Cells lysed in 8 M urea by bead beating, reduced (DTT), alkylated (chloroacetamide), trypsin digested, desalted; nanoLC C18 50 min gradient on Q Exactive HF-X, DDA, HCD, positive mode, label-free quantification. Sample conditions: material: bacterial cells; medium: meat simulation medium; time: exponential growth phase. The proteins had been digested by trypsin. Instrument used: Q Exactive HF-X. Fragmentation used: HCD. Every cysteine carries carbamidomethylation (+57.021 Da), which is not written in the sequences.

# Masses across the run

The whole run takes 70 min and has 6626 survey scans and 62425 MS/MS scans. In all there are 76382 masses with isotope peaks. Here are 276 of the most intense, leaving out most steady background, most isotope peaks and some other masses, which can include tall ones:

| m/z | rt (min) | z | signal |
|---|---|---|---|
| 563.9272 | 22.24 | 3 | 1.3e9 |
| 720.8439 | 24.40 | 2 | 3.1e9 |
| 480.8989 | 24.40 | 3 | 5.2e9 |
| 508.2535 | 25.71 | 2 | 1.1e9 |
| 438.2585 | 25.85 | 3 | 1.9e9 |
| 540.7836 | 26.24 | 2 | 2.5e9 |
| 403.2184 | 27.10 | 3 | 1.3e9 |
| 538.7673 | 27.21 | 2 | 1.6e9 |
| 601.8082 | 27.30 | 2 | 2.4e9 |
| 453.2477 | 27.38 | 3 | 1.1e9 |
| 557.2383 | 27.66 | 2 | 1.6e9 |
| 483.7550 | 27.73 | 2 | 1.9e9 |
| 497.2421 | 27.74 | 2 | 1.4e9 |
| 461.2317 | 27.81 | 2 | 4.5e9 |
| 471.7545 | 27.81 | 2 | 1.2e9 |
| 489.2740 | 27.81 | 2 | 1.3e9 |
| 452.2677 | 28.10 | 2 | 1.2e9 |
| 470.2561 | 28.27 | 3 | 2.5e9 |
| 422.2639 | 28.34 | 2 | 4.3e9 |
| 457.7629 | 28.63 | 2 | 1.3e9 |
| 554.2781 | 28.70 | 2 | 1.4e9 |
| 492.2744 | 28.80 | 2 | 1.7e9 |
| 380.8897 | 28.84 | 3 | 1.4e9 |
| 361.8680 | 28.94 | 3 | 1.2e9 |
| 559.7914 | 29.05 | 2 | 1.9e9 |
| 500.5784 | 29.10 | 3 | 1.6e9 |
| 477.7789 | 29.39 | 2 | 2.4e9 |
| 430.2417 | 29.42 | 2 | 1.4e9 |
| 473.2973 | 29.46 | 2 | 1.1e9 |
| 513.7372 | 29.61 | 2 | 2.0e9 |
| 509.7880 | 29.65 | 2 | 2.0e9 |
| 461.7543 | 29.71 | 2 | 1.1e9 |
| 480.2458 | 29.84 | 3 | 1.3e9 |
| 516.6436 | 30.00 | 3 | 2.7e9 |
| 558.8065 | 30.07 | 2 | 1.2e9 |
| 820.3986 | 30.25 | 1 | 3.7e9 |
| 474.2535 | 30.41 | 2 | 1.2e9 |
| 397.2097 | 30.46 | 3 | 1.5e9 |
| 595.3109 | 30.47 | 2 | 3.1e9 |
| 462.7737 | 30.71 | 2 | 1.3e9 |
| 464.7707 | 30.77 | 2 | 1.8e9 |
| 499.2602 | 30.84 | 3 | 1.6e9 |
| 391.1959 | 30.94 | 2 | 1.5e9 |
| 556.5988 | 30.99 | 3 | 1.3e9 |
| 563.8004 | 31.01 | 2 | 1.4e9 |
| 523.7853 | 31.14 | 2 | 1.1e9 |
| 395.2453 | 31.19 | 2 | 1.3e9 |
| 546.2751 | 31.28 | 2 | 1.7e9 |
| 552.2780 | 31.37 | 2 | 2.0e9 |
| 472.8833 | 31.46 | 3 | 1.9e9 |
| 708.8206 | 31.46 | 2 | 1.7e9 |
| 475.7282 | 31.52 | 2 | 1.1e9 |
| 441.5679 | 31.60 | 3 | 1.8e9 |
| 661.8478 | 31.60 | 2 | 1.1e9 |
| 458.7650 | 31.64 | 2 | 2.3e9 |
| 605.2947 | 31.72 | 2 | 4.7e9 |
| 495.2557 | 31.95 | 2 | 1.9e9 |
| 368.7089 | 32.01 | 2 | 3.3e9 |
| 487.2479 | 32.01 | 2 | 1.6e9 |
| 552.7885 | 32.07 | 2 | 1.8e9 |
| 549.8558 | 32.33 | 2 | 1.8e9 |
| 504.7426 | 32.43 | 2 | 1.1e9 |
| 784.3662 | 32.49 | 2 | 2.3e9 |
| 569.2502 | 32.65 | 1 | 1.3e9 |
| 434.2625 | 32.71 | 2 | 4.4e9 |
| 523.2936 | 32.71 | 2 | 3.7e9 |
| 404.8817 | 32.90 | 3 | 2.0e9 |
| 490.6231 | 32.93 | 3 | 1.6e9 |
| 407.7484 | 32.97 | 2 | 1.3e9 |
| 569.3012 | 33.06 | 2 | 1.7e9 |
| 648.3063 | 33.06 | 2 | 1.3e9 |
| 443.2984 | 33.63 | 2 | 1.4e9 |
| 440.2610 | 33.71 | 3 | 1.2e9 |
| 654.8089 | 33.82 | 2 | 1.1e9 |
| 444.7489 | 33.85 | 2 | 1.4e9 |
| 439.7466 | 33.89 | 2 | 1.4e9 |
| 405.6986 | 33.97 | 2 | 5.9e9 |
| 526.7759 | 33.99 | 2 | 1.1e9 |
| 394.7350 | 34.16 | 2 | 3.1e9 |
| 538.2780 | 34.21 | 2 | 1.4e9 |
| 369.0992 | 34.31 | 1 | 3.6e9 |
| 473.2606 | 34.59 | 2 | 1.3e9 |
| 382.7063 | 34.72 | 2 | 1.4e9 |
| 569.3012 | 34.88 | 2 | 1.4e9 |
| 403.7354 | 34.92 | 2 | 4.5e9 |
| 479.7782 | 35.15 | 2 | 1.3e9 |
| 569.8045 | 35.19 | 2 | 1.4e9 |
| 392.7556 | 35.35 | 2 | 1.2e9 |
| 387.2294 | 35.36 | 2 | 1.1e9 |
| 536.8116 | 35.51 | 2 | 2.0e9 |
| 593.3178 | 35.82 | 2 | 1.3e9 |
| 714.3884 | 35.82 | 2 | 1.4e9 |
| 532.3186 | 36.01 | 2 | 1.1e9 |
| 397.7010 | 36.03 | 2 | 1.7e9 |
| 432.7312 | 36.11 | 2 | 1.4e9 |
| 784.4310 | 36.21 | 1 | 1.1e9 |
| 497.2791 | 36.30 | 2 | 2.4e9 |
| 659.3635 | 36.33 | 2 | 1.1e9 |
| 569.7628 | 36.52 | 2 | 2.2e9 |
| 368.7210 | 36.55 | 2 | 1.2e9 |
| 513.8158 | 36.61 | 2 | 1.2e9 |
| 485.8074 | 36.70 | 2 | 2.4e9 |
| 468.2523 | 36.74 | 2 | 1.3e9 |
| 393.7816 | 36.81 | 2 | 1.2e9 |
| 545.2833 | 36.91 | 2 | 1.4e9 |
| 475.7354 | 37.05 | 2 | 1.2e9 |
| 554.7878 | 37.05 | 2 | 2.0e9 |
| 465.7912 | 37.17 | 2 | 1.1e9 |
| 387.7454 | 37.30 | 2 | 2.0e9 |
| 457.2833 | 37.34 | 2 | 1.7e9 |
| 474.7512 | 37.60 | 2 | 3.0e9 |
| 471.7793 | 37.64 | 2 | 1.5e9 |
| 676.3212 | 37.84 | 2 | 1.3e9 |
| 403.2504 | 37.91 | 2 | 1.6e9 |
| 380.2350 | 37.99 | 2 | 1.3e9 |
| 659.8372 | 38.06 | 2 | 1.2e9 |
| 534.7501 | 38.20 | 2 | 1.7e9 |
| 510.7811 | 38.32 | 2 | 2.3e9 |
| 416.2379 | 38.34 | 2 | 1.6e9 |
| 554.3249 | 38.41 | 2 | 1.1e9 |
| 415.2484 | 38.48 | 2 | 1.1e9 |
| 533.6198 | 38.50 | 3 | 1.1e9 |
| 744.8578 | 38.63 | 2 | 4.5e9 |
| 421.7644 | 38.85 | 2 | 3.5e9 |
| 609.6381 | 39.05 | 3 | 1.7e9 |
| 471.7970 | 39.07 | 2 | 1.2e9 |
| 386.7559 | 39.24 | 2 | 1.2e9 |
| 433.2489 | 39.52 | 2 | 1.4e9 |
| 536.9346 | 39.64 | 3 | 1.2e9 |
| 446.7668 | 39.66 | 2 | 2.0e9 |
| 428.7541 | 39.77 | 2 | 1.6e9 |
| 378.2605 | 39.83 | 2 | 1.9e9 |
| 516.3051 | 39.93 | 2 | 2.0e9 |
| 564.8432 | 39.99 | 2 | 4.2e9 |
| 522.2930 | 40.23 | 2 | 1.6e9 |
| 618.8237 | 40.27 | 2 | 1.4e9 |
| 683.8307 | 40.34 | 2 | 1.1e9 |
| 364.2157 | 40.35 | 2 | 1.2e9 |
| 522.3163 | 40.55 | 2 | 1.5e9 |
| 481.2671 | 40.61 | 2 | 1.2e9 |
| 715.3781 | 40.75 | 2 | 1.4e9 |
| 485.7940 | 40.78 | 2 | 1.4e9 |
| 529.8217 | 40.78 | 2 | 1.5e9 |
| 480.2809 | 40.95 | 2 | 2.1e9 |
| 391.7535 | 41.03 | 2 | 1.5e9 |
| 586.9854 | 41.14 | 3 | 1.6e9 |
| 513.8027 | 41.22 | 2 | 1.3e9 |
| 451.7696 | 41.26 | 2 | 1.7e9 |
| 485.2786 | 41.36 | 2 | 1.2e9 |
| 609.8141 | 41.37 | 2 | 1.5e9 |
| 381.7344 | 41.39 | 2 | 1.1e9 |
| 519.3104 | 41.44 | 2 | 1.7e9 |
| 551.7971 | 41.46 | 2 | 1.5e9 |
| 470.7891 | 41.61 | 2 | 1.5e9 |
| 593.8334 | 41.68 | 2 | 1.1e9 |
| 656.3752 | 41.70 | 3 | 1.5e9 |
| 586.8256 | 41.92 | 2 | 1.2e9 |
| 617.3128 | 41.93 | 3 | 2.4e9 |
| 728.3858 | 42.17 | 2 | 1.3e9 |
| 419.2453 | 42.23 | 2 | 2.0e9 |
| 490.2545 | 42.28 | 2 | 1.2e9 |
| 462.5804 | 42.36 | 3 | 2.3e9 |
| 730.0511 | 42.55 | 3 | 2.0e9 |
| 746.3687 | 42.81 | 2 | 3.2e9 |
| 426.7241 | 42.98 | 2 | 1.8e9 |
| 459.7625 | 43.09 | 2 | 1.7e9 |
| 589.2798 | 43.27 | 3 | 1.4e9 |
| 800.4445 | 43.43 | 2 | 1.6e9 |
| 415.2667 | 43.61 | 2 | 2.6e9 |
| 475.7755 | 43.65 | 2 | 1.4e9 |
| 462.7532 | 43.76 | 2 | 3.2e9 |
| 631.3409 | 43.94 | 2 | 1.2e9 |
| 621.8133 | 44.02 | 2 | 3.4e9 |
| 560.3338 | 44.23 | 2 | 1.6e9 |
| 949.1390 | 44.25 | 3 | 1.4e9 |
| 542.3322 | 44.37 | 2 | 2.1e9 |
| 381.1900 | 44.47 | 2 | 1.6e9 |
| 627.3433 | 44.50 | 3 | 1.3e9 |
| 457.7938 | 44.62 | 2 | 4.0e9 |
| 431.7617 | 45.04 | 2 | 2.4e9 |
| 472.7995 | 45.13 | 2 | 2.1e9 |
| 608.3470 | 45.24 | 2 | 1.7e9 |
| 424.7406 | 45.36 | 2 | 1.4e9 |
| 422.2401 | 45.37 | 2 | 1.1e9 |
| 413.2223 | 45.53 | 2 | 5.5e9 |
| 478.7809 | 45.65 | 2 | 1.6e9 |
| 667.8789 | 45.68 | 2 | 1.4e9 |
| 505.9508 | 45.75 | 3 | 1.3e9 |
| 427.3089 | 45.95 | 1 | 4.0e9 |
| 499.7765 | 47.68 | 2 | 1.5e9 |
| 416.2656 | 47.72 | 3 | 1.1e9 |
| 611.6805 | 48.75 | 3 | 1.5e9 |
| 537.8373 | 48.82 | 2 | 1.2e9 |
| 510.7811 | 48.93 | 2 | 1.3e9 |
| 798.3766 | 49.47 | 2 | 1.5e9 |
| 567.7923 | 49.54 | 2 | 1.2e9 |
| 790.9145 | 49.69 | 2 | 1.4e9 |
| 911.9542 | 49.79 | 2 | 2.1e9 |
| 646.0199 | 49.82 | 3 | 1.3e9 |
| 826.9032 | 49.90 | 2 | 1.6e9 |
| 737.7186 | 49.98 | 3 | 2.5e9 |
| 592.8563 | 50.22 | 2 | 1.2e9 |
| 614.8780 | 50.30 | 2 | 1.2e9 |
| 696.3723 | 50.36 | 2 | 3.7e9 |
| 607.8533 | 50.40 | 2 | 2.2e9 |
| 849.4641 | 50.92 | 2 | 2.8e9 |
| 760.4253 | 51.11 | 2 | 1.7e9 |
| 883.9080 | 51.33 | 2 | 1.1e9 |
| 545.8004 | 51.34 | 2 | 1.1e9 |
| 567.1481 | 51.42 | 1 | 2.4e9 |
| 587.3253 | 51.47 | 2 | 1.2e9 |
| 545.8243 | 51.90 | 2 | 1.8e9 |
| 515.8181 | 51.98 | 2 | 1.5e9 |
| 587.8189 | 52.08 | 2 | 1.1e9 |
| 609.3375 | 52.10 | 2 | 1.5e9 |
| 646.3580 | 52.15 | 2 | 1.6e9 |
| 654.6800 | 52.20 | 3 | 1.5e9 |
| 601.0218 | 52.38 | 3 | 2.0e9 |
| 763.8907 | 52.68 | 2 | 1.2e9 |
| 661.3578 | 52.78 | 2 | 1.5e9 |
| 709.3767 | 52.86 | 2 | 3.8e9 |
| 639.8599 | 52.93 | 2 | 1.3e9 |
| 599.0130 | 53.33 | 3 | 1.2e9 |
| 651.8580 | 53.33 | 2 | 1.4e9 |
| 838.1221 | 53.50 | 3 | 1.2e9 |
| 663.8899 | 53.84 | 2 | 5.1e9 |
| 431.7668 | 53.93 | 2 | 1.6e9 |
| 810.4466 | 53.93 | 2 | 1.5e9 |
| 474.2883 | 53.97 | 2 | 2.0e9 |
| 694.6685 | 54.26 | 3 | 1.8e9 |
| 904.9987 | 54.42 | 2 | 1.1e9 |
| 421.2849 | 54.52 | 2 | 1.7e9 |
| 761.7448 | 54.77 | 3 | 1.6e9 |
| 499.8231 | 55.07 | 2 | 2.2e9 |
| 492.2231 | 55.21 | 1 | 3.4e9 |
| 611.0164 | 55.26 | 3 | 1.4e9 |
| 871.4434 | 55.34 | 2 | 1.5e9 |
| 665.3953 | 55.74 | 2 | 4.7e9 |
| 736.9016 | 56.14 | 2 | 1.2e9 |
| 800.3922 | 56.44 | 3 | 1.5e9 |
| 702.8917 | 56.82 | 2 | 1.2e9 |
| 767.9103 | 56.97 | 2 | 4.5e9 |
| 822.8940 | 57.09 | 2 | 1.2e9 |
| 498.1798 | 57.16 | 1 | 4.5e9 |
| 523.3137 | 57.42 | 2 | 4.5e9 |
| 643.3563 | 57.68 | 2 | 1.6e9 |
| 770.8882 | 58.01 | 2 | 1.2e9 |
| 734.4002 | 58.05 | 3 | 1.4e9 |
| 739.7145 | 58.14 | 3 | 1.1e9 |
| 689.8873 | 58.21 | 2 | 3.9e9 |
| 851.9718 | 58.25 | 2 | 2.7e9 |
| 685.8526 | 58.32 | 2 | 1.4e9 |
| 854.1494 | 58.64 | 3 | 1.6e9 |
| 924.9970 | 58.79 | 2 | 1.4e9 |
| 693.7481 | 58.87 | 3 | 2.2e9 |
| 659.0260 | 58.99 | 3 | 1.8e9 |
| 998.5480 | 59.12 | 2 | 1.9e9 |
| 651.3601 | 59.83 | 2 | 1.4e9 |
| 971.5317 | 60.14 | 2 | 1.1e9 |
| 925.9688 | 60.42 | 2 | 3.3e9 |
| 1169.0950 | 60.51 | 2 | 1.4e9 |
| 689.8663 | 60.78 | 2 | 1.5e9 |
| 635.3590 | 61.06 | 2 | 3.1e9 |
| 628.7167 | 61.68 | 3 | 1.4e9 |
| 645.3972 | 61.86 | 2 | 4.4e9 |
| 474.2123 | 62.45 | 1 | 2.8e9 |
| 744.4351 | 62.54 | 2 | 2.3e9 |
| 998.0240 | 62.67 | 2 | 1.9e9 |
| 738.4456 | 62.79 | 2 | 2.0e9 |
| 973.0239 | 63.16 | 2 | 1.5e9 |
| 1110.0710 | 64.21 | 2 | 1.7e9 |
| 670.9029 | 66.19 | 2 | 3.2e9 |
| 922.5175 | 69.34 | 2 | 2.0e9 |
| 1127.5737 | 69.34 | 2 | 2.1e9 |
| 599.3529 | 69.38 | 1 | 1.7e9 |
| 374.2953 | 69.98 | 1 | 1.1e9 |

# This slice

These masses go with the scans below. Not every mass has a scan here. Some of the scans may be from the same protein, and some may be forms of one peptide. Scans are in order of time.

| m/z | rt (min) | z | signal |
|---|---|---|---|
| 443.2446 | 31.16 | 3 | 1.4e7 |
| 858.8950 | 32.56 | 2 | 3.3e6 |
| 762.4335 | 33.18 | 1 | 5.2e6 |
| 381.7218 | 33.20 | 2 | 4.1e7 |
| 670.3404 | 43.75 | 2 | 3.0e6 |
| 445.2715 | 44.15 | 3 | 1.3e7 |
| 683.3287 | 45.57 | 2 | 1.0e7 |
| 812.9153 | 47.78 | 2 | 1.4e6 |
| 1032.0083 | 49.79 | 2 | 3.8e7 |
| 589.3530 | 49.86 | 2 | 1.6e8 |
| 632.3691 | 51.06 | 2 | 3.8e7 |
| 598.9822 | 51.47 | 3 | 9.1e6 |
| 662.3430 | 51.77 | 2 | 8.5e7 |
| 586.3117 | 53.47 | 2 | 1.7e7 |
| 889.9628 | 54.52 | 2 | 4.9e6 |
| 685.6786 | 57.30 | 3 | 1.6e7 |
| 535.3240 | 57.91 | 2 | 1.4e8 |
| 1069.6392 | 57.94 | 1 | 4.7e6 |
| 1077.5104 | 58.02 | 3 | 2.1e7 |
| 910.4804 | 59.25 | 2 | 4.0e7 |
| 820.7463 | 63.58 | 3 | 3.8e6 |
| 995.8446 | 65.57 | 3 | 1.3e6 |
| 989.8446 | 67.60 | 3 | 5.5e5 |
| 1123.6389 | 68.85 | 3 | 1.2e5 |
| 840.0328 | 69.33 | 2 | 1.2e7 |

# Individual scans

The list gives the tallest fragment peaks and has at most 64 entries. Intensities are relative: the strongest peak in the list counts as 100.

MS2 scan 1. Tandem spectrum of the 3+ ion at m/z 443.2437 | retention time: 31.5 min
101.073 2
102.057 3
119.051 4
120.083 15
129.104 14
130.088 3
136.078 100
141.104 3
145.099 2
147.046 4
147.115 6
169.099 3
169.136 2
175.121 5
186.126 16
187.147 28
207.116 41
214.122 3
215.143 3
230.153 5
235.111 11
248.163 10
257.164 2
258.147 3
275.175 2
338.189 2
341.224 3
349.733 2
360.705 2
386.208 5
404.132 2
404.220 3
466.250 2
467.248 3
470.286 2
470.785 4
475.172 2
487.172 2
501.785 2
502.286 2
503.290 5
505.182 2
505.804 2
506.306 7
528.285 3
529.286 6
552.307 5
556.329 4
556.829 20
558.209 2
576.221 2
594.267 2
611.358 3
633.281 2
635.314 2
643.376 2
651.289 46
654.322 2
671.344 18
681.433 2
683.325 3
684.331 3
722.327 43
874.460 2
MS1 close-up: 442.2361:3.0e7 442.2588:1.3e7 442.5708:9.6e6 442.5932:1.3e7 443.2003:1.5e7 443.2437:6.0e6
Fragment matches: no assignments
Potential peptides: unassigned

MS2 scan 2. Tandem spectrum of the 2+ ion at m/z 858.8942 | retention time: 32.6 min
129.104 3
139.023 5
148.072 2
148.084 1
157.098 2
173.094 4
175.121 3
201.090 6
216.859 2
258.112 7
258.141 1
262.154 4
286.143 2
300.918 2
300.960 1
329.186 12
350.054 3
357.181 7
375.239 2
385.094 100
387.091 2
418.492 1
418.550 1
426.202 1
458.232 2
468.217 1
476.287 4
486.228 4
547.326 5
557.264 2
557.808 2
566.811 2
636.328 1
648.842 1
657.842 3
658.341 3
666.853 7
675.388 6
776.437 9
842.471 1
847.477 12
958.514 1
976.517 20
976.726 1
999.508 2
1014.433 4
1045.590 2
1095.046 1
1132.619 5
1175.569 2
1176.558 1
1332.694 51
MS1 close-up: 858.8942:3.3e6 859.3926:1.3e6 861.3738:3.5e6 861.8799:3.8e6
Fragment matches: no assignments
Potential peptides: no peptide assigned

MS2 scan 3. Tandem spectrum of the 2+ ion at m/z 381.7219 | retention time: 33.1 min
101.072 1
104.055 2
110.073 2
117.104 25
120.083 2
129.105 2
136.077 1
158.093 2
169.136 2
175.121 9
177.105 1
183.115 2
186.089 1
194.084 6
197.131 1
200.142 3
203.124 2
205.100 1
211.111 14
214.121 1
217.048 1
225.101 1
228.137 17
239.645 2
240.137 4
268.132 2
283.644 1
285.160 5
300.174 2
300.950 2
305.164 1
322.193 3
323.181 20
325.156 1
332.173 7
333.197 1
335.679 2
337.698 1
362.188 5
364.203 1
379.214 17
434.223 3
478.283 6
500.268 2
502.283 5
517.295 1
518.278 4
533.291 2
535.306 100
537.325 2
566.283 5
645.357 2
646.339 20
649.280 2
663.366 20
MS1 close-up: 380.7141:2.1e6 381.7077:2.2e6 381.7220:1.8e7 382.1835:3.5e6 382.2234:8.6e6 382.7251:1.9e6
Fragment matches: 535.306 [y5] | 663.366 [y6] | 646.339 [y6-17] | 379.214 [y3] | 228.137 [b2] | 211.111 [b2-17] | 175.121 [y1] | 478.283 [y4] | 362.188 [y3-17] | 285.160 [b3] | 518.278 [y5-17] | 200.142 [a2] | 322.193 [y2] | 268.132 [b3-17] | 158.093 [y1-17] | 239.645 [y4^2] | 120.083 [imm F] | 177.105 [int(GF-28)] | 186.089 [int(QG)] | 101.072 [imm Q] | 305.164 [y2-17] | 205.100 [int(GF)] | 214.121 [int(GVG)]
Potential peptides: {"VQGVGFR": "confident"}

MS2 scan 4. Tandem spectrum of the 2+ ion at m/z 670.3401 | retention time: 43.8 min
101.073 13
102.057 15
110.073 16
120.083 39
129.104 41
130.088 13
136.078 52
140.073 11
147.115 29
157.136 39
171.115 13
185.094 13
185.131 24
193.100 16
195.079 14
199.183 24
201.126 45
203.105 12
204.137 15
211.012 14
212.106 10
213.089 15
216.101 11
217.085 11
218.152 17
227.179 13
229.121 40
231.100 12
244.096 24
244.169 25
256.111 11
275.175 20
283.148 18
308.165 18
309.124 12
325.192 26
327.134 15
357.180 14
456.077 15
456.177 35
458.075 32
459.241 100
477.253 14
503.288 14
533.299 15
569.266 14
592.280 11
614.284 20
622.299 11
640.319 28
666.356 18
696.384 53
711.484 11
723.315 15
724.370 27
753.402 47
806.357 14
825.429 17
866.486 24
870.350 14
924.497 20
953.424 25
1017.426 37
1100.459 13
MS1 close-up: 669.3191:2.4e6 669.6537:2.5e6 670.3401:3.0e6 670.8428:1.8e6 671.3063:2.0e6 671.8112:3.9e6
Fragment matches: 459.241 [y4-18] | 136.078 [imm Y] | 753.402 [y6] | 129.104 [y1-18] | 456.177 [b4-18] | 147.115 [y1] | 640.319 [y5] | 866.486 [y7] | 275.175 [y3] | 102.057 [a1] | 327.134 [b3-18] | 204.137 [y2] | 213.089 [b2-18] | 569.266 [b5-18] | 357.180 [int(NEI)] | 477.253 [y4] | 130.088 [y1-17] | 231.100 [b2] | 203.105 [a2]
Potential peptides: {"ETNEILYW(ox)AGK": "probable"}

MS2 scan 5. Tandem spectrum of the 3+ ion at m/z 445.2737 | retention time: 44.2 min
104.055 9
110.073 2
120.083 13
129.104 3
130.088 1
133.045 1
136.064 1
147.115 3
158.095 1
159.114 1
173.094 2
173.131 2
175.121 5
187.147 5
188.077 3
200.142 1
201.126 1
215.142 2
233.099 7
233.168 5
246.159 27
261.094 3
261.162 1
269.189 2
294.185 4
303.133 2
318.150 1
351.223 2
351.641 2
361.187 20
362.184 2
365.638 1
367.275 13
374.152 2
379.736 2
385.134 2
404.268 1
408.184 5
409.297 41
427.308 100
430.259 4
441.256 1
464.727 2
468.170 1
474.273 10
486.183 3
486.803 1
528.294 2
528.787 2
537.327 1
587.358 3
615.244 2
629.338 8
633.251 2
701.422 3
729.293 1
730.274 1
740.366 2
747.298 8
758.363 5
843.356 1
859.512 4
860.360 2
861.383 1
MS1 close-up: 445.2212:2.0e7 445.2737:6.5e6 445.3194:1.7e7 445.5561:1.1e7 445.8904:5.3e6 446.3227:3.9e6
Fragment matches: 120.083 [imm F] | 233.168 [a2] | 175.121 [y1] | 294.185 [y5-17^2] | 430.259 [y8^2] | 859.512 [y8] | 587.358 [y5-17] | 351.223 [y6^2] | 379.736 [y7^2] | 261.162 [b2] | 158.095 [y1-17] | 537.327 [y10^2] | 404.268 [y3] | 486.803 [y9^2]
Potential peptides: {"LFTLTGPTVTKR": "probable"}
Probable second peptide in the scan: CSHTFNLLDAR/3 at m/z 445.22, with 246.159 [y2] | 361.187 [y3] | 385.134 [b3] | 474.273 [y4] | 486.183 [b4] | 633.251 [b5] | 747.298 [b6]

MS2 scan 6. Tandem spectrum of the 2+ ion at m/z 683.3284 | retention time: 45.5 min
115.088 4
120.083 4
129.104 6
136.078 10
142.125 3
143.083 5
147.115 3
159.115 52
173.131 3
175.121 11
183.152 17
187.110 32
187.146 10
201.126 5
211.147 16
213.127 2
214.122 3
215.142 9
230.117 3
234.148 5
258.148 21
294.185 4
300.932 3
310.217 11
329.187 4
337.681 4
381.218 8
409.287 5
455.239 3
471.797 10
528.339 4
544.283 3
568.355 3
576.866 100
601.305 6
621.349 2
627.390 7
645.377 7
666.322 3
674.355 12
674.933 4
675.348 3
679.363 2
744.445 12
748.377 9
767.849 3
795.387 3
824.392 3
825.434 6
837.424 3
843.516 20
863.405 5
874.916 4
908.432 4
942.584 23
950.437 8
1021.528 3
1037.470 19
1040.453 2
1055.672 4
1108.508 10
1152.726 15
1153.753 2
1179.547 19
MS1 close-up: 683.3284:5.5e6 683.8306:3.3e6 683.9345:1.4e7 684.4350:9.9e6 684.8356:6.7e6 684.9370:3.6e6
Fragment matches: 159.115 [a2] | 187.110 [b2] | 258.148 [b3] | 1037.470 [y9] | 1179.547 [y11] | 1108.508 [y10] | 136.078 [imm Y] | 748.377 [y6] | 950.437 [y8] | 381.218 [y3] | 129.104 [y1-18] | 601.305 [y5] | 863.405 [y7] | 234.148 [y2] | 120.083 [imm F] | 329.187 [b4] | 147.115 [y1] | 544.283 [y4] | 230.117 [int(AAS)]
Potential peptides: {"SVAASSDFGYFSK": "confident"}
Probable second peptide in the scan: LTPIVVVNKIDR/2 at m/z 683.93, with 175.121 [y1] | 215.142 [b2] | 645.377 [y5] | 744.445 [y6] | 843.516 [y7] | 942.584 [y8] | 1055.672 [y9] | 1152.726 [y10]

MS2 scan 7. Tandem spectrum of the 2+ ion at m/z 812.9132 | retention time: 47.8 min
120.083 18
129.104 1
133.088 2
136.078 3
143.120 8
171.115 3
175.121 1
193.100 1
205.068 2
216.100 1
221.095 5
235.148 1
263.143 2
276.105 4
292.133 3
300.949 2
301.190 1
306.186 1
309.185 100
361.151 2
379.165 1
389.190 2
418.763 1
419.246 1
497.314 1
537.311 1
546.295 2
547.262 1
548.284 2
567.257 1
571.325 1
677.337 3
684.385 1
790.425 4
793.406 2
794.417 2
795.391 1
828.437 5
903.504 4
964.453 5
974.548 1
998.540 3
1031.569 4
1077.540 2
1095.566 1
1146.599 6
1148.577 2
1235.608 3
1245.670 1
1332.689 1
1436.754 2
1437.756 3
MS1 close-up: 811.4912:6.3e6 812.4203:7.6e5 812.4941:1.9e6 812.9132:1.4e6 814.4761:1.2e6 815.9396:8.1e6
Fragment matches: 1146.599 [y12] | 221.095 [b2] | 790.425 [y8] | 1031.569 [y11] | 903.504 [y9] | 677.337 [y7] | 136.078 [imm Y] | 292.133 [b3] | 546.295 [y6] | 361.151 [b4-18] | 129.104 [y1-18] | 193.100 [a2] | 1245.670 [y13] | 974.548 [y10] | 301.190 [y3] | 1332.689 [y14] | 379.165 [b4]
Potential peptides: {"YGASVDGAIIMGTSGPK at M+1": "confident"}

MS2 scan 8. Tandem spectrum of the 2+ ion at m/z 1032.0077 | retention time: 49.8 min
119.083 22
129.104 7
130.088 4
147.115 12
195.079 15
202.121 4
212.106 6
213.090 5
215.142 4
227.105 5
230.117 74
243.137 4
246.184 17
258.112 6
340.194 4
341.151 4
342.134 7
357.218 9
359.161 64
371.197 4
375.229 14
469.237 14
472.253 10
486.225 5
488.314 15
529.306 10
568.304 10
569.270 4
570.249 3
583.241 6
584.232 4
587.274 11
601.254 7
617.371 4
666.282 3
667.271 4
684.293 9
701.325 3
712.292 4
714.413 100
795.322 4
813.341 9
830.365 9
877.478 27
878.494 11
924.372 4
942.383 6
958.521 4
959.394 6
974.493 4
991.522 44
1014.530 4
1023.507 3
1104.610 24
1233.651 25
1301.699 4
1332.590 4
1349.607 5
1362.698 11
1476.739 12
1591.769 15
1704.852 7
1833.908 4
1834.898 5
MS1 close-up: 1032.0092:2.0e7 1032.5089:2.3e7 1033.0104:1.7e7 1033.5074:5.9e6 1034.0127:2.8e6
Fragment matches: 714.413 [y6] | 230.117 [b2] | 359.161 [b3] | 991.522 [y8] | 877.478 [y7] | 1233.651 [y10] | 1104.610 [y9] | 246.184 [y2] | 1591.769 [y13] | 488.314 [y4] | 375.229 [y3] | 469.237 [int(PELE)] | 147.115 [y1] | 1476.739 [y12] | 587.274 [b5] | 1362.698 [y11] | 568.304 [int(PELEV)] | 357.218 [y3-18] | 830.365 [b7] | 684.293 [b6-17] | 813.341 [b7-17] | 1704.852 [y14] | 342.134 [b3-17] | 129.104 [y1-18] | 942.383 [b8-17] | 212.106 [b2-18] | 258.112 [int(QE)] | 1834.898 [y15+i] | 213.090 [b2-17] | 227.105 [int(PE)] | 1349.607 [b11] | 486.225 [int(QELD)] | 340.194 [int(PEL)] | 130.088 [y1-17] | 341.151 [b3-18] | 202.121 [a2] | 569.270 [b5-18] | 215.142 [int(EL-28)] | 974.493 [y8-17] | 371.197 [int(QEL)] | 243.137 [int(EL)] | 1833.908 [y15] | 570.249 [b5-17] | 701.325 [b6]
Potential peptides: {"TQELDNEEINYPELEVK": "confident"}

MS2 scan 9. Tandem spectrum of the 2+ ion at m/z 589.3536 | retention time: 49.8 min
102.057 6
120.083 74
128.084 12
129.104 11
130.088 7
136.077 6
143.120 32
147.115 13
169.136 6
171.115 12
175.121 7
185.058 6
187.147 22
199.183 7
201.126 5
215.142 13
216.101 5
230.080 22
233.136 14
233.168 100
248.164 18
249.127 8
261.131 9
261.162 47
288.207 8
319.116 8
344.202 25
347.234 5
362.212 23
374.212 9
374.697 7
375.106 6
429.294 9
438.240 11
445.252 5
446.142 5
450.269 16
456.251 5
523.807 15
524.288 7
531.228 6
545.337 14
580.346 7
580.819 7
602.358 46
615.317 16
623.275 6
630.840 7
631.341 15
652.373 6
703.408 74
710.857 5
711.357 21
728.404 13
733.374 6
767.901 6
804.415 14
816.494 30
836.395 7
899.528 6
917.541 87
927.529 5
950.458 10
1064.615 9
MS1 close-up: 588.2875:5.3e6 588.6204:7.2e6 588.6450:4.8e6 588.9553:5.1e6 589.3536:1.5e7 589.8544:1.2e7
Relative to scan 5, this peptide measures about 156.11 Da lighter. The peaks in common include that scan's b2. Moved by the same mass: scan 5's y3 to 248.164 (y2 here), y8 to 703.408 (y7 here).
Fragment matches: 233.168 [a2] | 917.541 [y9] | 703.408 [y7] | 120.083 [imm F] | 261.162 [b2] | 602.358 [y6] | 816.494 [y8] | 344.202 [b3-18] | 362.212 [b3] | 187.147 [int(TL-28)] | 248.164 [y2] | 450.269 [y9-18^2] | 523.807 [y10-18^2] | 545.337 [y5] | 215.142 [int(TL)] | 147.115 [y1] | 129.104 [y1-18] | 1064.615 [y10] | 249.127 [int(FT)] | 580.346 [parent-18^2] | 130.088 [y1-17] | 899.528 [y9-18] | 347.234 [y3] | 201.126 [int(TV)]
Potential peptides: {"LFTLTGPTVTK": "confident"}

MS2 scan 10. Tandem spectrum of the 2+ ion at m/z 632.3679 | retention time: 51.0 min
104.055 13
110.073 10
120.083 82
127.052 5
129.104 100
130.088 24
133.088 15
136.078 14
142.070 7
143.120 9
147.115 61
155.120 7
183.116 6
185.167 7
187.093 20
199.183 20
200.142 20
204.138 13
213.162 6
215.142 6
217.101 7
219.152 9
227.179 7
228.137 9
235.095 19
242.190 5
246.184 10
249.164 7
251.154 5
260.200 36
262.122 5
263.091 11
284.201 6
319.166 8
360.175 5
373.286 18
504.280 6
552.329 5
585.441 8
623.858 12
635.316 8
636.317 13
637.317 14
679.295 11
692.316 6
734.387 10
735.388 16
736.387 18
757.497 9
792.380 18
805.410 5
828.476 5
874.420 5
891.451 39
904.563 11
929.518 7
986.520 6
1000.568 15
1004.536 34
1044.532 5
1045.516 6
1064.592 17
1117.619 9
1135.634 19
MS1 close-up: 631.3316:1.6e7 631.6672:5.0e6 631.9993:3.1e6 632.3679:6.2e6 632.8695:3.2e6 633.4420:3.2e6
Fragment matches: 129.104 [y1-18] | 120.083 [imm F] | 147.115 [y1] | 891.451 [b8] | 260.200 [y2] | 1004.536 [b9] | 130.088 [y1-17] | 200.142 [b2] | 199.183 [int(LI-28)] | 1135.634 [y10] | 792.380 [b7] | 373.286 [y3] | 1064.592 [y9] | 623.858 [parent-17^2] | 679.295 [b6] | 904.563 [y8] | 1117.619 [b10] | 757.497 [y7] | 585.441 [y5] | 185.167 [int(LV-28)] | 227.179 [int(LI)] | 183.116 [b2-17] | 986.520 [b9-18] | 213.162 [int(LV)] | 874.420 [b8-17] | 360.175 [b3] | 242.190 [y2-18]
Potential peptides: {"KACFGDLVLIK": "confident"}

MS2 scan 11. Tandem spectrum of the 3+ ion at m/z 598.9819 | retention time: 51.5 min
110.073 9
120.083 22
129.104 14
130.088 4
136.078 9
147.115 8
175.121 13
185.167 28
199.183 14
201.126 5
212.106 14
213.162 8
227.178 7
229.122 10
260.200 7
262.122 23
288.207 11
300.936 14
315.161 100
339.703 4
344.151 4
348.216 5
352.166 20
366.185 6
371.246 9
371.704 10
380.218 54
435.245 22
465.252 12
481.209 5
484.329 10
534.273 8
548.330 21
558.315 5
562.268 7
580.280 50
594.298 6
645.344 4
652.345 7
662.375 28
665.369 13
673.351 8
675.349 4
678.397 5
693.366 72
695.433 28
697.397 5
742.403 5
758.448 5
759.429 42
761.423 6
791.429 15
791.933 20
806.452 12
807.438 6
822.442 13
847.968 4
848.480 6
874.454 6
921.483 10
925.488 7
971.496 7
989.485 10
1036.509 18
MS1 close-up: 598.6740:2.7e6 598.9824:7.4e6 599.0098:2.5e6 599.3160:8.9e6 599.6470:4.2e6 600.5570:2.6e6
Fragment matches: 693.366 [b6] | 380.218 [y6^2] | 580.280 [b5] | 759.429 [y6] | 695.433 [y6-64] | 662.375 [y5] | 435.245 [y3] | 548.330 [y4] | 352.166 [b3] | 1036.509 [b9] | 212.106 [int(PN)] | 199.183 [int(II-28)] | 665.369 [a6] | 175.121 [y1] | 465.252 [b4] | 806.452 [b7] | 288.207 [y2] | 989.485 [y8] | 921.483 [b8] | 484.329 [y4-64] | 229.122 [int(LD)] | 371.704 [y6-17^2] | 110.073 [imm H] | 371.246 [y3-64] | 925.488 [y8-64] | 227.178 [int(II)] | 562.268 [b5-18] | 366.185 [int(DHL)] | 874.454 [y7] | 348.216 [y6-64^2] | 742.403 [y6-17] | 201.126 [int(LD-28)] | 481.209 [int(DHLD)] | 675.349 [b6-18] | 645.344 [y5-17] | 344.151 [int(IDD)]
Potential peptides: {"VDHLDIIDDPNIM(ox)IR": "confident"}

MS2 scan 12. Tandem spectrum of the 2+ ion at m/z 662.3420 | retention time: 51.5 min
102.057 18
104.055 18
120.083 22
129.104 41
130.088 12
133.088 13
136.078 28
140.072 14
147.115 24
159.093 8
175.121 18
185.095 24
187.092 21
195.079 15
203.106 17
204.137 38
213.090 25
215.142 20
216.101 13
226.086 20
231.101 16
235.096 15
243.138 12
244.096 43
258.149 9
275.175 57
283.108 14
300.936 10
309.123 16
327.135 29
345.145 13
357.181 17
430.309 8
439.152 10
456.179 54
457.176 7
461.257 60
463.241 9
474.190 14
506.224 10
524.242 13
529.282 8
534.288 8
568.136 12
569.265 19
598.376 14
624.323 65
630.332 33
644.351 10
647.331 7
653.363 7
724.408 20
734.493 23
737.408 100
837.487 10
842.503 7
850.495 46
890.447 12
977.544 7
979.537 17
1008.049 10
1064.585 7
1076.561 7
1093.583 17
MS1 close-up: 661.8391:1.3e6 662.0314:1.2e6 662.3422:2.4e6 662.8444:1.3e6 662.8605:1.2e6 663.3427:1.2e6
Compared with scan 4, the neutral mass is about 16.00 Da lighter. Recurring here: scan 4's b2, y1, y2 and y3. Shifted by that mass: that scan's y4 to 461.257, y5 to 624.323, y6 to 737.408, y7 to 850.495.
Fragment matches: 737.408 [y6] | 624.323 [y5] | 461.257 [y4] | 275.175 [y3] | 456.179 [b4-18] | 850.495 [y7] | 244.096 [int(NE)] | 129.104 [y1-18] | 204.137 [y2] | 327.135 [b3-18] | 136.078 [imm Y] | 213.090 [b2-18] | 147.115 [y1] | 226.086 [int(NE-18)] | 215.142 [int(EI-28)] | 569.265 [b5-18] | 102.057 [a1] | 357.181 [int(NEI)] | 203.106 [a2] | 1093.583 [y9] | 979.537 [y8] | 231.101 [b2] | 474.190 [b4] | 345.145 [b3] | 216.101 [int(TN)] | 130.088 [y1-17] | 243.138 [int(EI)] | 258.149 [y3-17] | 463.241 [int(LYW)] | 159.093 [imm W] | 1076.561 [y9-17]
Potential peptides: {"ETNEILYWAGK": "confident"}

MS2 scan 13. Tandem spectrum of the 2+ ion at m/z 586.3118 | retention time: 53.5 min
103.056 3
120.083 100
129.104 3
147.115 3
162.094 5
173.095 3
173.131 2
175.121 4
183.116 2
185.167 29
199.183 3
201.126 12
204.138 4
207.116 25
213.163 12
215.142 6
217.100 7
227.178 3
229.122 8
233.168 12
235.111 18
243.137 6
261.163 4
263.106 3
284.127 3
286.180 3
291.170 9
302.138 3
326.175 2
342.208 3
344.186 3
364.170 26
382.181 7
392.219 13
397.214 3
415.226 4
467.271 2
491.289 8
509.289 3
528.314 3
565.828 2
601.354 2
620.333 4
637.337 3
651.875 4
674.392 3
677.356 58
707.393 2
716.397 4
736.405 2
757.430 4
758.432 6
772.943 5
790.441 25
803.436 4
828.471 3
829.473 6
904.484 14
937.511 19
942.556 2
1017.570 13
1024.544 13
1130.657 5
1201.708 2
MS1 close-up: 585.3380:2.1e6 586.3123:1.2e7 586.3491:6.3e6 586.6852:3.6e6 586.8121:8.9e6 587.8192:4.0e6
Fragment matches: no assignments
Potential peptides: no reliable match

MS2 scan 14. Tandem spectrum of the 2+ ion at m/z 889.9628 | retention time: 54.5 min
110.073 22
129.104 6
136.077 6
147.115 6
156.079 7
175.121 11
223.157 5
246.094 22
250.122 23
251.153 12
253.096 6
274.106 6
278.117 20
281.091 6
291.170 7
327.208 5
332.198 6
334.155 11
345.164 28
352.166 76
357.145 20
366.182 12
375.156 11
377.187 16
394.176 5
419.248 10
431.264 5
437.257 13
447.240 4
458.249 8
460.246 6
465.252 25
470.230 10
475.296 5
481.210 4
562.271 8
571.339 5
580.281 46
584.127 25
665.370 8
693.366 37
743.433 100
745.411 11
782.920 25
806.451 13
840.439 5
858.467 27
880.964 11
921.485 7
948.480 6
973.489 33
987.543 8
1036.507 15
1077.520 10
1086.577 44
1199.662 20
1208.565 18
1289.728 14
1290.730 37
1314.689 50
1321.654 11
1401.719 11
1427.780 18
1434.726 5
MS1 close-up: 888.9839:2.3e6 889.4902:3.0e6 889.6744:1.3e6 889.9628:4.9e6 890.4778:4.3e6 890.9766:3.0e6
Relative to scan 11, the neutral mass is about 16.01 Da lighter. Shared peaks include scan 11's b3, b4, b5, b6, b7, b8, b9 and y1. Shifted by that mass: that scan's y6 to 743.433, y8 to 973.489.
Fragment matches: 743.433 [y6] | 352.166 [b3] | 1314.689 [y11] | 580.281 [b5] | 1086.577 [y9] | 693.366 [b6] | 973.489 [y8] | 858.467 [y7] | 465.252 [b4] | 782.920 [y13^2] | 110.073 [imm H] | 1199.662 [y10] | 1427.780 [y12] | 1036.507 [b9] | 806.451 [b7] | 437.257 [a4] | 366.182 [int(DHL)] | 251.153 [int(HL)] | 175.121 [y1] | 334.155 [b3-18] | 880.964 [parent-18^2] | 419.248 [y3] | 562.271 [b5-18] | 665.370 [a6] | 921.485 [b8] | 253.096 [int(DH)] | 840.439 [y14^2] | 223.157 [int(HL-28)] | 447.240 [b4-18] | 481.210 [int(DHLD)]
Potential peptides: {"VDHLDIIDDPNIMIR": "probable"}
Probable second peptide in the scan: MNVLLMEEQTDALSGK/2 at m/z 889.95, with 147.115 [y1] | 246.094 [b2] | 291.170 [y3] | 345.164 [b3] | 458.249 [b4] | 475.296 [y5] | 571.339 [b5] | 948.480 [y9] | 1077.520 [y10] | 1208.565 [y11] | 1321.654 [y12] | 1434.726 [y13]

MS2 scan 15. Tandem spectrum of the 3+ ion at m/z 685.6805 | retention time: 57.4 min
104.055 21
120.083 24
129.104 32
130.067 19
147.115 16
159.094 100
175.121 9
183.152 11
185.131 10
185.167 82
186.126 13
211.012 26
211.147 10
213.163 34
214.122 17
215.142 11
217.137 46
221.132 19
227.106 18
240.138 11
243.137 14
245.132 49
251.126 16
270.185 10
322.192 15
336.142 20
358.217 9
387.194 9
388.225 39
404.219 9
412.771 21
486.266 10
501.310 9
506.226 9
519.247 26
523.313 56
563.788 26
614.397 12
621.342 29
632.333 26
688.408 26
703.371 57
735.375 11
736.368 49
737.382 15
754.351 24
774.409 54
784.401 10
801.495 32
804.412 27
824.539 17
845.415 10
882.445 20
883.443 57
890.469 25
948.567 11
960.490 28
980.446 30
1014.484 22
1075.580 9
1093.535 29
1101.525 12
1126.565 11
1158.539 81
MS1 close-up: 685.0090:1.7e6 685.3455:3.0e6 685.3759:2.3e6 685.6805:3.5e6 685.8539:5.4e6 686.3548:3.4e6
Fragment matches: no assignments
Potential peptides: unassigned

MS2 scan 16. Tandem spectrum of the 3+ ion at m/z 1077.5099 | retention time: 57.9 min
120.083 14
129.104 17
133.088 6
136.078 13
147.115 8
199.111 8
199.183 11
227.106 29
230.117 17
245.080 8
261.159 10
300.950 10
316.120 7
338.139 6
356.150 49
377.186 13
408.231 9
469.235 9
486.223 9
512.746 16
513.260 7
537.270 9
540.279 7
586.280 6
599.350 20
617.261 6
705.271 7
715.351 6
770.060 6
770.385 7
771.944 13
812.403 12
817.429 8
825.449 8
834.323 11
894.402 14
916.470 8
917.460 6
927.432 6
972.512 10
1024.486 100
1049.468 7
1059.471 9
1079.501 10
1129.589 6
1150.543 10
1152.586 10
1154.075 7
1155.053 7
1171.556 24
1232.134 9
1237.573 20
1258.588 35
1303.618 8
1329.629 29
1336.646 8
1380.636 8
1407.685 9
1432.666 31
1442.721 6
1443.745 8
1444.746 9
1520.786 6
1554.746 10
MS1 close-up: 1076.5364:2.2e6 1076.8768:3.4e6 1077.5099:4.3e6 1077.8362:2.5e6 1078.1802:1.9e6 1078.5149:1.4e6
Fragment matches: 1024.486 [y8] | 356.150 [int(EPE)] | 1258.588 [y10] | 1432.666 [b12] | 1329.629 [y11] | 227.106 [int(EP)] | 1171.556 [y9] | 599.350 [b5] | 129.104 [y1-18] | 512.746 [y8^2] | 894.402 [b15^2] | 120.083 [imm F] | 812.403 [y6] | 972.512 [b8] | 261.159 [y2] | 1554.746 [y13-17] | 537.270 [y4] | 408.231 [y3] | 469.235 [int(PEEI)] | 199.111 [int(EP-28)] | 147.115 [y1] | 245.080 [int(DE)] | 825.449 [b7] | 1303.618 [b11] | 1442.721 [y12] | 586.280 [y9^2] | 617.261 [int(PDFQE)] | 338.139 [int(EPE-18)] | 927.432 [y7]
Potential peptides: {"KIIDEPEFSEDEPEEIASFPDFQEFNK at M+1": "confident"}

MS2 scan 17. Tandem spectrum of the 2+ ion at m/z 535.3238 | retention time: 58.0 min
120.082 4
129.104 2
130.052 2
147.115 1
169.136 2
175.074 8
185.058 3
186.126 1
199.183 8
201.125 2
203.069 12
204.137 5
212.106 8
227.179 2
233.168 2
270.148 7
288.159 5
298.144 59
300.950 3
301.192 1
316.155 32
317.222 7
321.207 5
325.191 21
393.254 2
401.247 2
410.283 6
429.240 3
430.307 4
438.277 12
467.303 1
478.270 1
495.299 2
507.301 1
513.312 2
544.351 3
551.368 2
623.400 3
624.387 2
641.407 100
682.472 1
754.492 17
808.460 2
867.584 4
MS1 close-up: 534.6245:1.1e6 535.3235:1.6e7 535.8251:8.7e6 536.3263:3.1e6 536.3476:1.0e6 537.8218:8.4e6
Fragment matches: 641.407 [y6] | 298.144 [b3-18] | 316.155 [b3] | 325.191 [int(IPN)] | 754.492 [y7] | 203.069 [b2] | 438.277 [int(LIPN)] | 212.106 [int(PN)] | 175.074 [a2] | 199.183 [int(LI-28)] | 317.222 [y3] | 288.159 [a3] | 321.207 [y6^2] | 204.137 [y2] | 430.307 [y4] | 867.584 [y8] | 544.351 [y5] | 185.058 [b2-18] | 429.240 [b4] | 129.104 [y1-18] | 495.299 [int(PNLLG)] | 201.125 [int(SL)] | 401.247 [a4] | 227.179 [int(LI)] | 147.115 [y1] | 186.126 [y2-18]
Potential peptides: {"DSLIPNLLGK": "confident"}

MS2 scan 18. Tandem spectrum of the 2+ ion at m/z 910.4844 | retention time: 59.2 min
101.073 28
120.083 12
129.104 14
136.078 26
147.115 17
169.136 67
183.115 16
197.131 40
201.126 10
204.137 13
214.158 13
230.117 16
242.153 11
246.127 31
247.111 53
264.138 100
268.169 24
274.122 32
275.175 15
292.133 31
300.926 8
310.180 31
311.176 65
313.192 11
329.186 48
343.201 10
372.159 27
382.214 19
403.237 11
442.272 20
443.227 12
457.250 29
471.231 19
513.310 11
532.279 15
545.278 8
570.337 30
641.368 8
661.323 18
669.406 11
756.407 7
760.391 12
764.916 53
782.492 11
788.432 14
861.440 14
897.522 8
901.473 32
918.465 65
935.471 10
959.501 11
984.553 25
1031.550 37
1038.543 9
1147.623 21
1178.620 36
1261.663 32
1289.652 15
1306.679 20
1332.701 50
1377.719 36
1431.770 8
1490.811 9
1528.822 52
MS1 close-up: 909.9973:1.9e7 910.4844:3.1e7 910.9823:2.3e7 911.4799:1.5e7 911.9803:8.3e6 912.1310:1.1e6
Fragment matches: 264.138 [a2] | 169.136 [int(PV-28)] | 764.916 [y13^2] | 1528.822 [y13] | 1332.701 [y11] | 197.131 [int(PV)] | 274.122 [b2-18] | 901.473 [parent-18^2] | 1261.663 [y10] | 310.180 [y2] | 292.133 [b2] | 570.337 [y4] | 457.250 [y3] | 101.073 [a1] | 372.159 [b3-17] | 136.078 [imm Y] | 984.553 [y8] | 268.169 [int(PVA)] | 1147.623 [y9] | 382.214 [int(PVAN)] | 471.231 [b4-17] | 147.115 [y1] | 129.104 [y1-18] | 120.083 [imm F] | 669.406 [y5] | 782.492 [y6] | 897.522 [y7] | 1431.770 [y12] | 545.278 [int(PVANY)] | 756.407 [y13-17^2]
Potential peptides: {"QYPVANYSDLVLFYK": "probable"}
Probable second peptide in the scan: VTQIAQFLGTVEEQAGK/2 at m/z 910.00, with 201.126 [b2] | 204.137 [y2] | 275.175 [y3] | 329.186 [b3] | 403.237 [y4] | 442.272 [b4] | 513.310 [b5] | 532.279 [y5] | 641.368 [b6] | 661.323 [y6] | 760.391 [y7] | 861.440 [y8] | 918.465 [y9] | 1031.550 [y10] | 1178.620 [y11] | 1306.679 [y12] | 1377.719 [y13] | 1490.811 [y14]

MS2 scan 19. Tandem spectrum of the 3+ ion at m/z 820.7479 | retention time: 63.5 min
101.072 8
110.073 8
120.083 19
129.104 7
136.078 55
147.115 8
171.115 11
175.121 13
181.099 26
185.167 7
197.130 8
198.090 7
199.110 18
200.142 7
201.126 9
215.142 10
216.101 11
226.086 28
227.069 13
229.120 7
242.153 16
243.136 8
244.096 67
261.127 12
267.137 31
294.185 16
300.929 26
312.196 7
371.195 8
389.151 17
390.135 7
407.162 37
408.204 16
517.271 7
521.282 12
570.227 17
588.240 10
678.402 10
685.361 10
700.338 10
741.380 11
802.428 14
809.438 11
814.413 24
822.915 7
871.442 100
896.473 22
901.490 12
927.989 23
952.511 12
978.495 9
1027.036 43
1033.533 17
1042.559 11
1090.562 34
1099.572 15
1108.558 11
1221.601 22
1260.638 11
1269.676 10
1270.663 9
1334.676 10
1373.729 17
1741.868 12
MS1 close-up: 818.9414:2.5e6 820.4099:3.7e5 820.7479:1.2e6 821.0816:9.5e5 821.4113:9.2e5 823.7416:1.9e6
Fragment matches: 871.442 [y15^2] | 244.096 [b2] | 136.078 [imm Y] | 1027.036 [y18^2] | 407.162 [b3] | 1090.562 [y10] | 226.086 [b2-18] | 181.099 [int(PT-18)] | 814.413 [parent-18^3] | 927.989 [y16^2] | 896.473 [y8] | 1221.601 [y11] | 120.083 [imm F] | 199.110 [int(PT)] | 1033.533 [y9] | 389.151 [b3-18] | 294.185 [int(PTL-18)] | 1099.572 [y19-18^2] | 227.069 [b2-17] | 175.121 [y1] | 261.127 [int(YP)] | 1741.868 [y15] | 521.282 [int(LPYF)] | 171.115 [int(PT-28)] | 741.380 [y13^2] | 216.101 [a2] | 1108.558 [y19^2] | 809.438 [y7] | 215.142 [int(TL)] | 588.240 [b5-17] | 678.402 [y6] | 700.338 [b6-18] | 1334.676 [y12] | 978.495 [y17^2] | 110.073 [imm H] | 101.072 [a1] | 197.130 [int(TL-18)] | 390.135 [b3-17] | 822.915 [y14^2] | 517.271 [y9^2] | 312.196 [int(PTL)]
Potential peptides: {"QDYPTLPYFLMGHSMGSFIVR at M+1": "confident"}

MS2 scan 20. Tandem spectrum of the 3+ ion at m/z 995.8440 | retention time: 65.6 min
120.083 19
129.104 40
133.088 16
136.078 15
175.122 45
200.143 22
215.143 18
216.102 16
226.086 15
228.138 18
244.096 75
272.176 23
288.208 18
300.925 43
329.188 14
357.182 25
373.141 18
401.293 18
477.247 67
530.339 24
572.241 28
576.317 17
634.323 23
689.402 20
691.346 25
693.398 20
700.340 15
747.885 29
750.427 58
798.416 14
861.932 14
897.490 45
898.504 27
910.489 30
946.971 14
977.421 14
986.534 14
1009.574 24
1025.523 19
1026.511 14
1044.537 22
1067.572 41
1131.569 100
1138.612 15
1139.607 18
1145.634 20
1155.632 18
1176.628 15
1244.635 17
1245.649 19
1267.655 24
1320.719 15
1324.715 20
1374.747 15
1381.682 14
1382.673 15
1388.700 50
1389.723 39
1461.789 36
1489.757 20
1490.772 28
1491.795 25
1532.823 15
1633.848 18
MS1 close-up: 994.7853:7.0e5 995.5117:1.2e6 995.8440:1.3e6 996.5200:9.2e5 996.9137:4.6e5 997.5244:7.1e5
Fragment matches: 1131.569 [y9] | 244.096 [b2] | 750.427 [y6] | 1388.700 [y12] | 175.122 [y1] | 897.490 [y7] | 1067.572 [y9-64] | 910.489 [b8] | 747.885 [b13^2] | 572.241 [b5] | 1490.772 [y13+i] | 357.182 [int(LEN)] | 691.346 [b12^2] | 1267.655 [b11] | 530.339 [y4] | 634.323 [b11^2] | 200.143 [int(AK)] | 1044.537 [y8] | 693.398 [y5] | 1489.757 [y13] | 1324.715 [y12-64] | 120.083 [imm F] | 288.208 [y2] | 228.138 [int(NL)] | 215.143 [int(LT)] | 373.141 [b3] | 401.293 [y3] | 1244.635 [y10] | 216.102 [a2] | 700.340 [b6] | 226.086 [b2-18] | 136.078 [imm Y] | 1382.673 [b12+i] | 329.188 [int(NLT)] | 1026.511 [y8-18] | 861.932 [b16-17^2] | 798.416 [b14^2] | 1381.682 [b12]
Potential peptides: {"NEEQAKPIDLENLTGSISM(ox)FGYELIR at M+2": "confident"}

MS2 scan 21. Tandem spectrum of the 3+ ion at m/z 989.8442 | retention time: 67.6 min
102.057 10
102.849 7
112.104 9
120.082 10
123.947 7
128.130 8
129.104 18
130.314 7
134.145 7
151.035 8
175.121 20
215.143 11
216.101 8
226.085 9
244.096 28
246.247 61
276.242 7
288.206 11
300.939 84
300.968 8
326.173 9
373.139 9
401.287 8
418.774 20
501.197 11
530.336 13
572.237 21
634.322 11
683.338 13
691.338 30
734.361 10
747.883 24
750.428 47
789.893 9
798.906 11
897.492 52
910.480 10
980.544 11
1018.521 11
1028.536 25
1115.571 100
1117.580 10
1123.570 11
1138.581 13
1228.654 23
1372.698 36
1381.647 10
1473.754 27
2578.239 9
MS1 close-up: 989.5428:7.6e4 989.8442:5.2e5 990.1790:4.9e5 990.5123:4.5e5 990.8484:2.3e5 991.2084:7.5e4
Fragment matches: 1115.571 [y9] | 897.492 [y7] | 750.428 [y6] | 1372.698 [y12] | 691.338 [b12^2] | 244.096 [b2] | 1473.754 [y13] | 1028.536 [y8] | 747.883 [b13^2] | 1228.654 [y10] | 572.237 [b5] | 175.121 [y1] | 1138.581 [b10] | 530.336 [y4] | 215.143 [int(LT)] | 634.322 [b11^2] | 501.197 [b4] | 288.206 [y2] | 910.480 [b8] | 102.057 [imm E] | 120.082 [imm F] | 226.085 [b2-18] | 373.139 [b3] | 326.173 [int(PID)] | 789.893 [b14-17^2] | 216.101 [a2] | 401.287 [y3]
Potential peptides: {"NEEQAKPIDLENLTGSISMFGYELIR": "confident"}

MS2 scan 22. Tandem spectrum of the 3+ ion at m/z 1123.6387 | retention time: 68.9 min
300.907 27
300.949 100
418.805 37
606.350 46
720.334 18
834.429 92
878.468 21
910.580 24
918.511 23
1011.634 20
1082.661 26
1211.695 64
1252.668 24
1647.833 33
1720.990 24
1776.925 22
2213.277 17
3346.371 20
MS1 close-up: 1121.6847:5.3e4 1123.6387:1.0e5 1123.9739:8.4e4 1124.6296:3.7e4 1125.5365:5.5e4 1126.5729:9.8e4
Fragment matches: no assignments
Potential peptides: unassigned

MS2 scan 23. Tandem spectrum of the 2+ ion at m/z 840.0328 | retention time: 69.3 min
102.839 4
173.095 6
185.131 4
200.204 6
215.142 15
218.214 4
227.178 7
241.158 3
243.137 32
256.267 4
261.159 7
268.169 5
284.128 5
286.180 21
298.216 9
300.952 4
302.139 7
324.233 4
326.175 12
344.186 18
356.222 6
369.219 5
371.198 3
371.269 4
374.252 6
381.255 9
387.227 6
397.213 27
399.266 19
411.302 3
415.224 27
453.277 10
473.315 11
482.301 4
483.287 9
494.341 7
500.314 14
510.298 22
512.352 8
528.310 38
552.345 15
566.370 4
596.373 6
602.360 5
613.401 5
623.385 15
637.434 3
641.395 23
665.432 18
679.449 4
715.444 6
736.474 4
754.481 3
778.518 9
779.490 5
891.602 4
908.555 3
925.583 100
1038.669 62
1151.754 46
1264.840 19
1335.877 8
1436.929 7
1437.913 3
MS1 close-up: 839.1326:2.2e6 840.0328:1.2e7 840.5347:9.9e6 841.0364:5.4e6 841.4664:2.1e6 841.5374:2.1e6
Fragment matches: 925.583 [y8] | 1038.669 [y9] | 1151.754 [y10] | 528.310 [b5] | 243.137 [b2] | 397.213 [b4-18] | 415.224 [b4] | 641.395 [b6] | 510.298 [b5-18] | 286.180 [int(TAL)] | 1264.840 [y11] | 399.266 [int(TALI)] | 344.186 [b3] | 665.432 [int(PILEVL)] | 623.385 [b6-18] | 552.345 [int(PILEV)] | 215.142 [a2] | 500.314 [a5] | 326.175 [b3-18] | 473.315 [y4] | 453.277 [int(PILE)] | 298.216 [int(ALI)] | 1335.877 [y12] | 302.139 [int(ETA)] | 227.178 [int(LI)] | 261.159 [y2] | 1436.929 [y13] | 173.095 [int(TA)] | 715.444 [y6] | 387.227 [a4] | 356.222 [int(ILE)] | 613.401 [a6] | 268.169 [int(TAL-18)] | 602.360 [y5] | 284.128 [int(ETA-18)] | 324.233 [int(ILP)] | 185.131 [int(AL)] | 736.474 [b7-18] | 754.481 [b7] | 908.555 [y8-17] | 411.302 [int(ALIL)]
Potential peptides: {"LETALILPILEVLNK": "confident"}

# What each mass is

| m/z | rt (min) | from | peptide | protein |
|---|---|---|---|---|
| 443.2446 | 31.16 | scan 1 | no label | - |
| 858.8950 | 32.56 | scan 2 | no label | - |
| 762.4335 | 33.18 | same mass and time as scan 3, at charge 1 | VQGVGFR | acylphosphatase (A0AAW9JSR4) |
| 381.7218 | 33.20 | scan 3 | VQGVGFR | acylphosphatase (A0AAW9JSR4) |
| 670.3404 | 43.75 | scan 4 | ETNEILYW(ox)AGK | YslB family protein (A0AAW9JXZ5) |
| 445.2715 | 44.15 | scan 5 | LFTLTGPTVTKR | YslB family protein (A0AAW9JXZ5) |
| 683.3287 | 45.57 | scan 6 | SVAASSDFGYFSK | Alpha/beta fold hydrolase (A0AAW9K6L1) |
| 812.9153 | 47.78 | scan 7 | YGASVDGAIIMGTSGPK at M+1 | Alpha/beta fold hydrolase (A0AAW9K6L1) |
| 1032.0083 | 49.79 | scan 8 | TQELDNEEINYPELEVK | YslB family protein (A0AAW9JXZ5) |
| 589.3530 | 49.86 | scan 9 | LFTLTGPTVTK | YslB family protein (A0AAW9JXZ5) |
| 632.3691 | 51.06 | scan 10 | KACFGDLVLIK | YslB family protein (A0AAW9JXZ5) |
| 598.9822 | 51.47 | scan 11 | VDHLDIIDDPNIM(ox)IR | acylphosphatase (A0AAW9JSR4) |
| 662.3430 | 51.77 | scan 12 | ETNEILYWAGK | YslB family protein (A0AAW9JXZ5) |
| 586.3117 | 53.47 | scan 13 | no label | - |
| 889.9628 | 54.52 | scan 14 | VDHLDIIDDPNIMIR | acylphosphatase (A0AAW9JSR4) |
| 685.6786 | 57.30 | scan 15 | no label | - |
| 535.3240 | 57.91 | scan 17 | DSLIPNLLGK | YslB family protein (A0AAW9JXZ5) |
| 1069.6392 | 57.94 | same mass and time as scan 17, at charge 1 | DSLIPNLLGK | YslB family protein (A0AAW9JXZ5) |
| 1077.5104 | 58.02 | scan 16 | KIIDEPEFSEDEPEEIASFPDFQEFNK at M+1 | YslB family protein (A0AAW9JXZ5) |
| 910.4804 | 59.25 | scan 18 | QYPVANYSDLVLFYK | YslB family protein (A0AAW9JXZ5) |
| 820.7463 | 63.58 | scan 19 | QDYPTLPYFLMGHSMGSFIVR at M+1 | Alpha/beta fold hydrolase (A0AAW9K6L1) |
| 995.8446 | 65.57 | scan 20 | NEEQAKPIDLENLTGSISM(ox)FGYELIR at M+2 | YslB family protein (A0AAW9JXZ5) |
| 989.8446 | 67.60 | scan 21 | NEEQAKPIDLENLTGSISMFGYELIR | YslB family protein (A0AAW9JXZ5) |
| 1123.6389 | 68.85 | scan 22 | no label | - |
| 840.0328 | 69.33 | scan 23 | LETALILPILEVLNK | Alpha/beta fold hydrolase (A0AAW9K6L1) |

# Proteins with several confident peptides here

- Scans 3, 11 and 14: 2 peptides of acylphosphatase (RAK27_06555, A0AAW9JSR4). These scans cover residues 12-18 and 70-84 of its 91 residues.
- Scans 4, 5, 8, 9, 10, 12, 16, 17, 18, 20 and 21: 9 peptides of YslB family protein (RAK27_06865, A0AAW9JXZ5). These scans cover residues 3-49, 54-79, 86-97 and 182-225 of its 354 residues.
- Scans 6, 7, 19 and 23: 4 peptides of Alpha/beta fold hydrolase (RAK27_14350, A0AAW9K6L1). These scans cover residues 42-54, 74-94 and 100-131 of its 278 residues.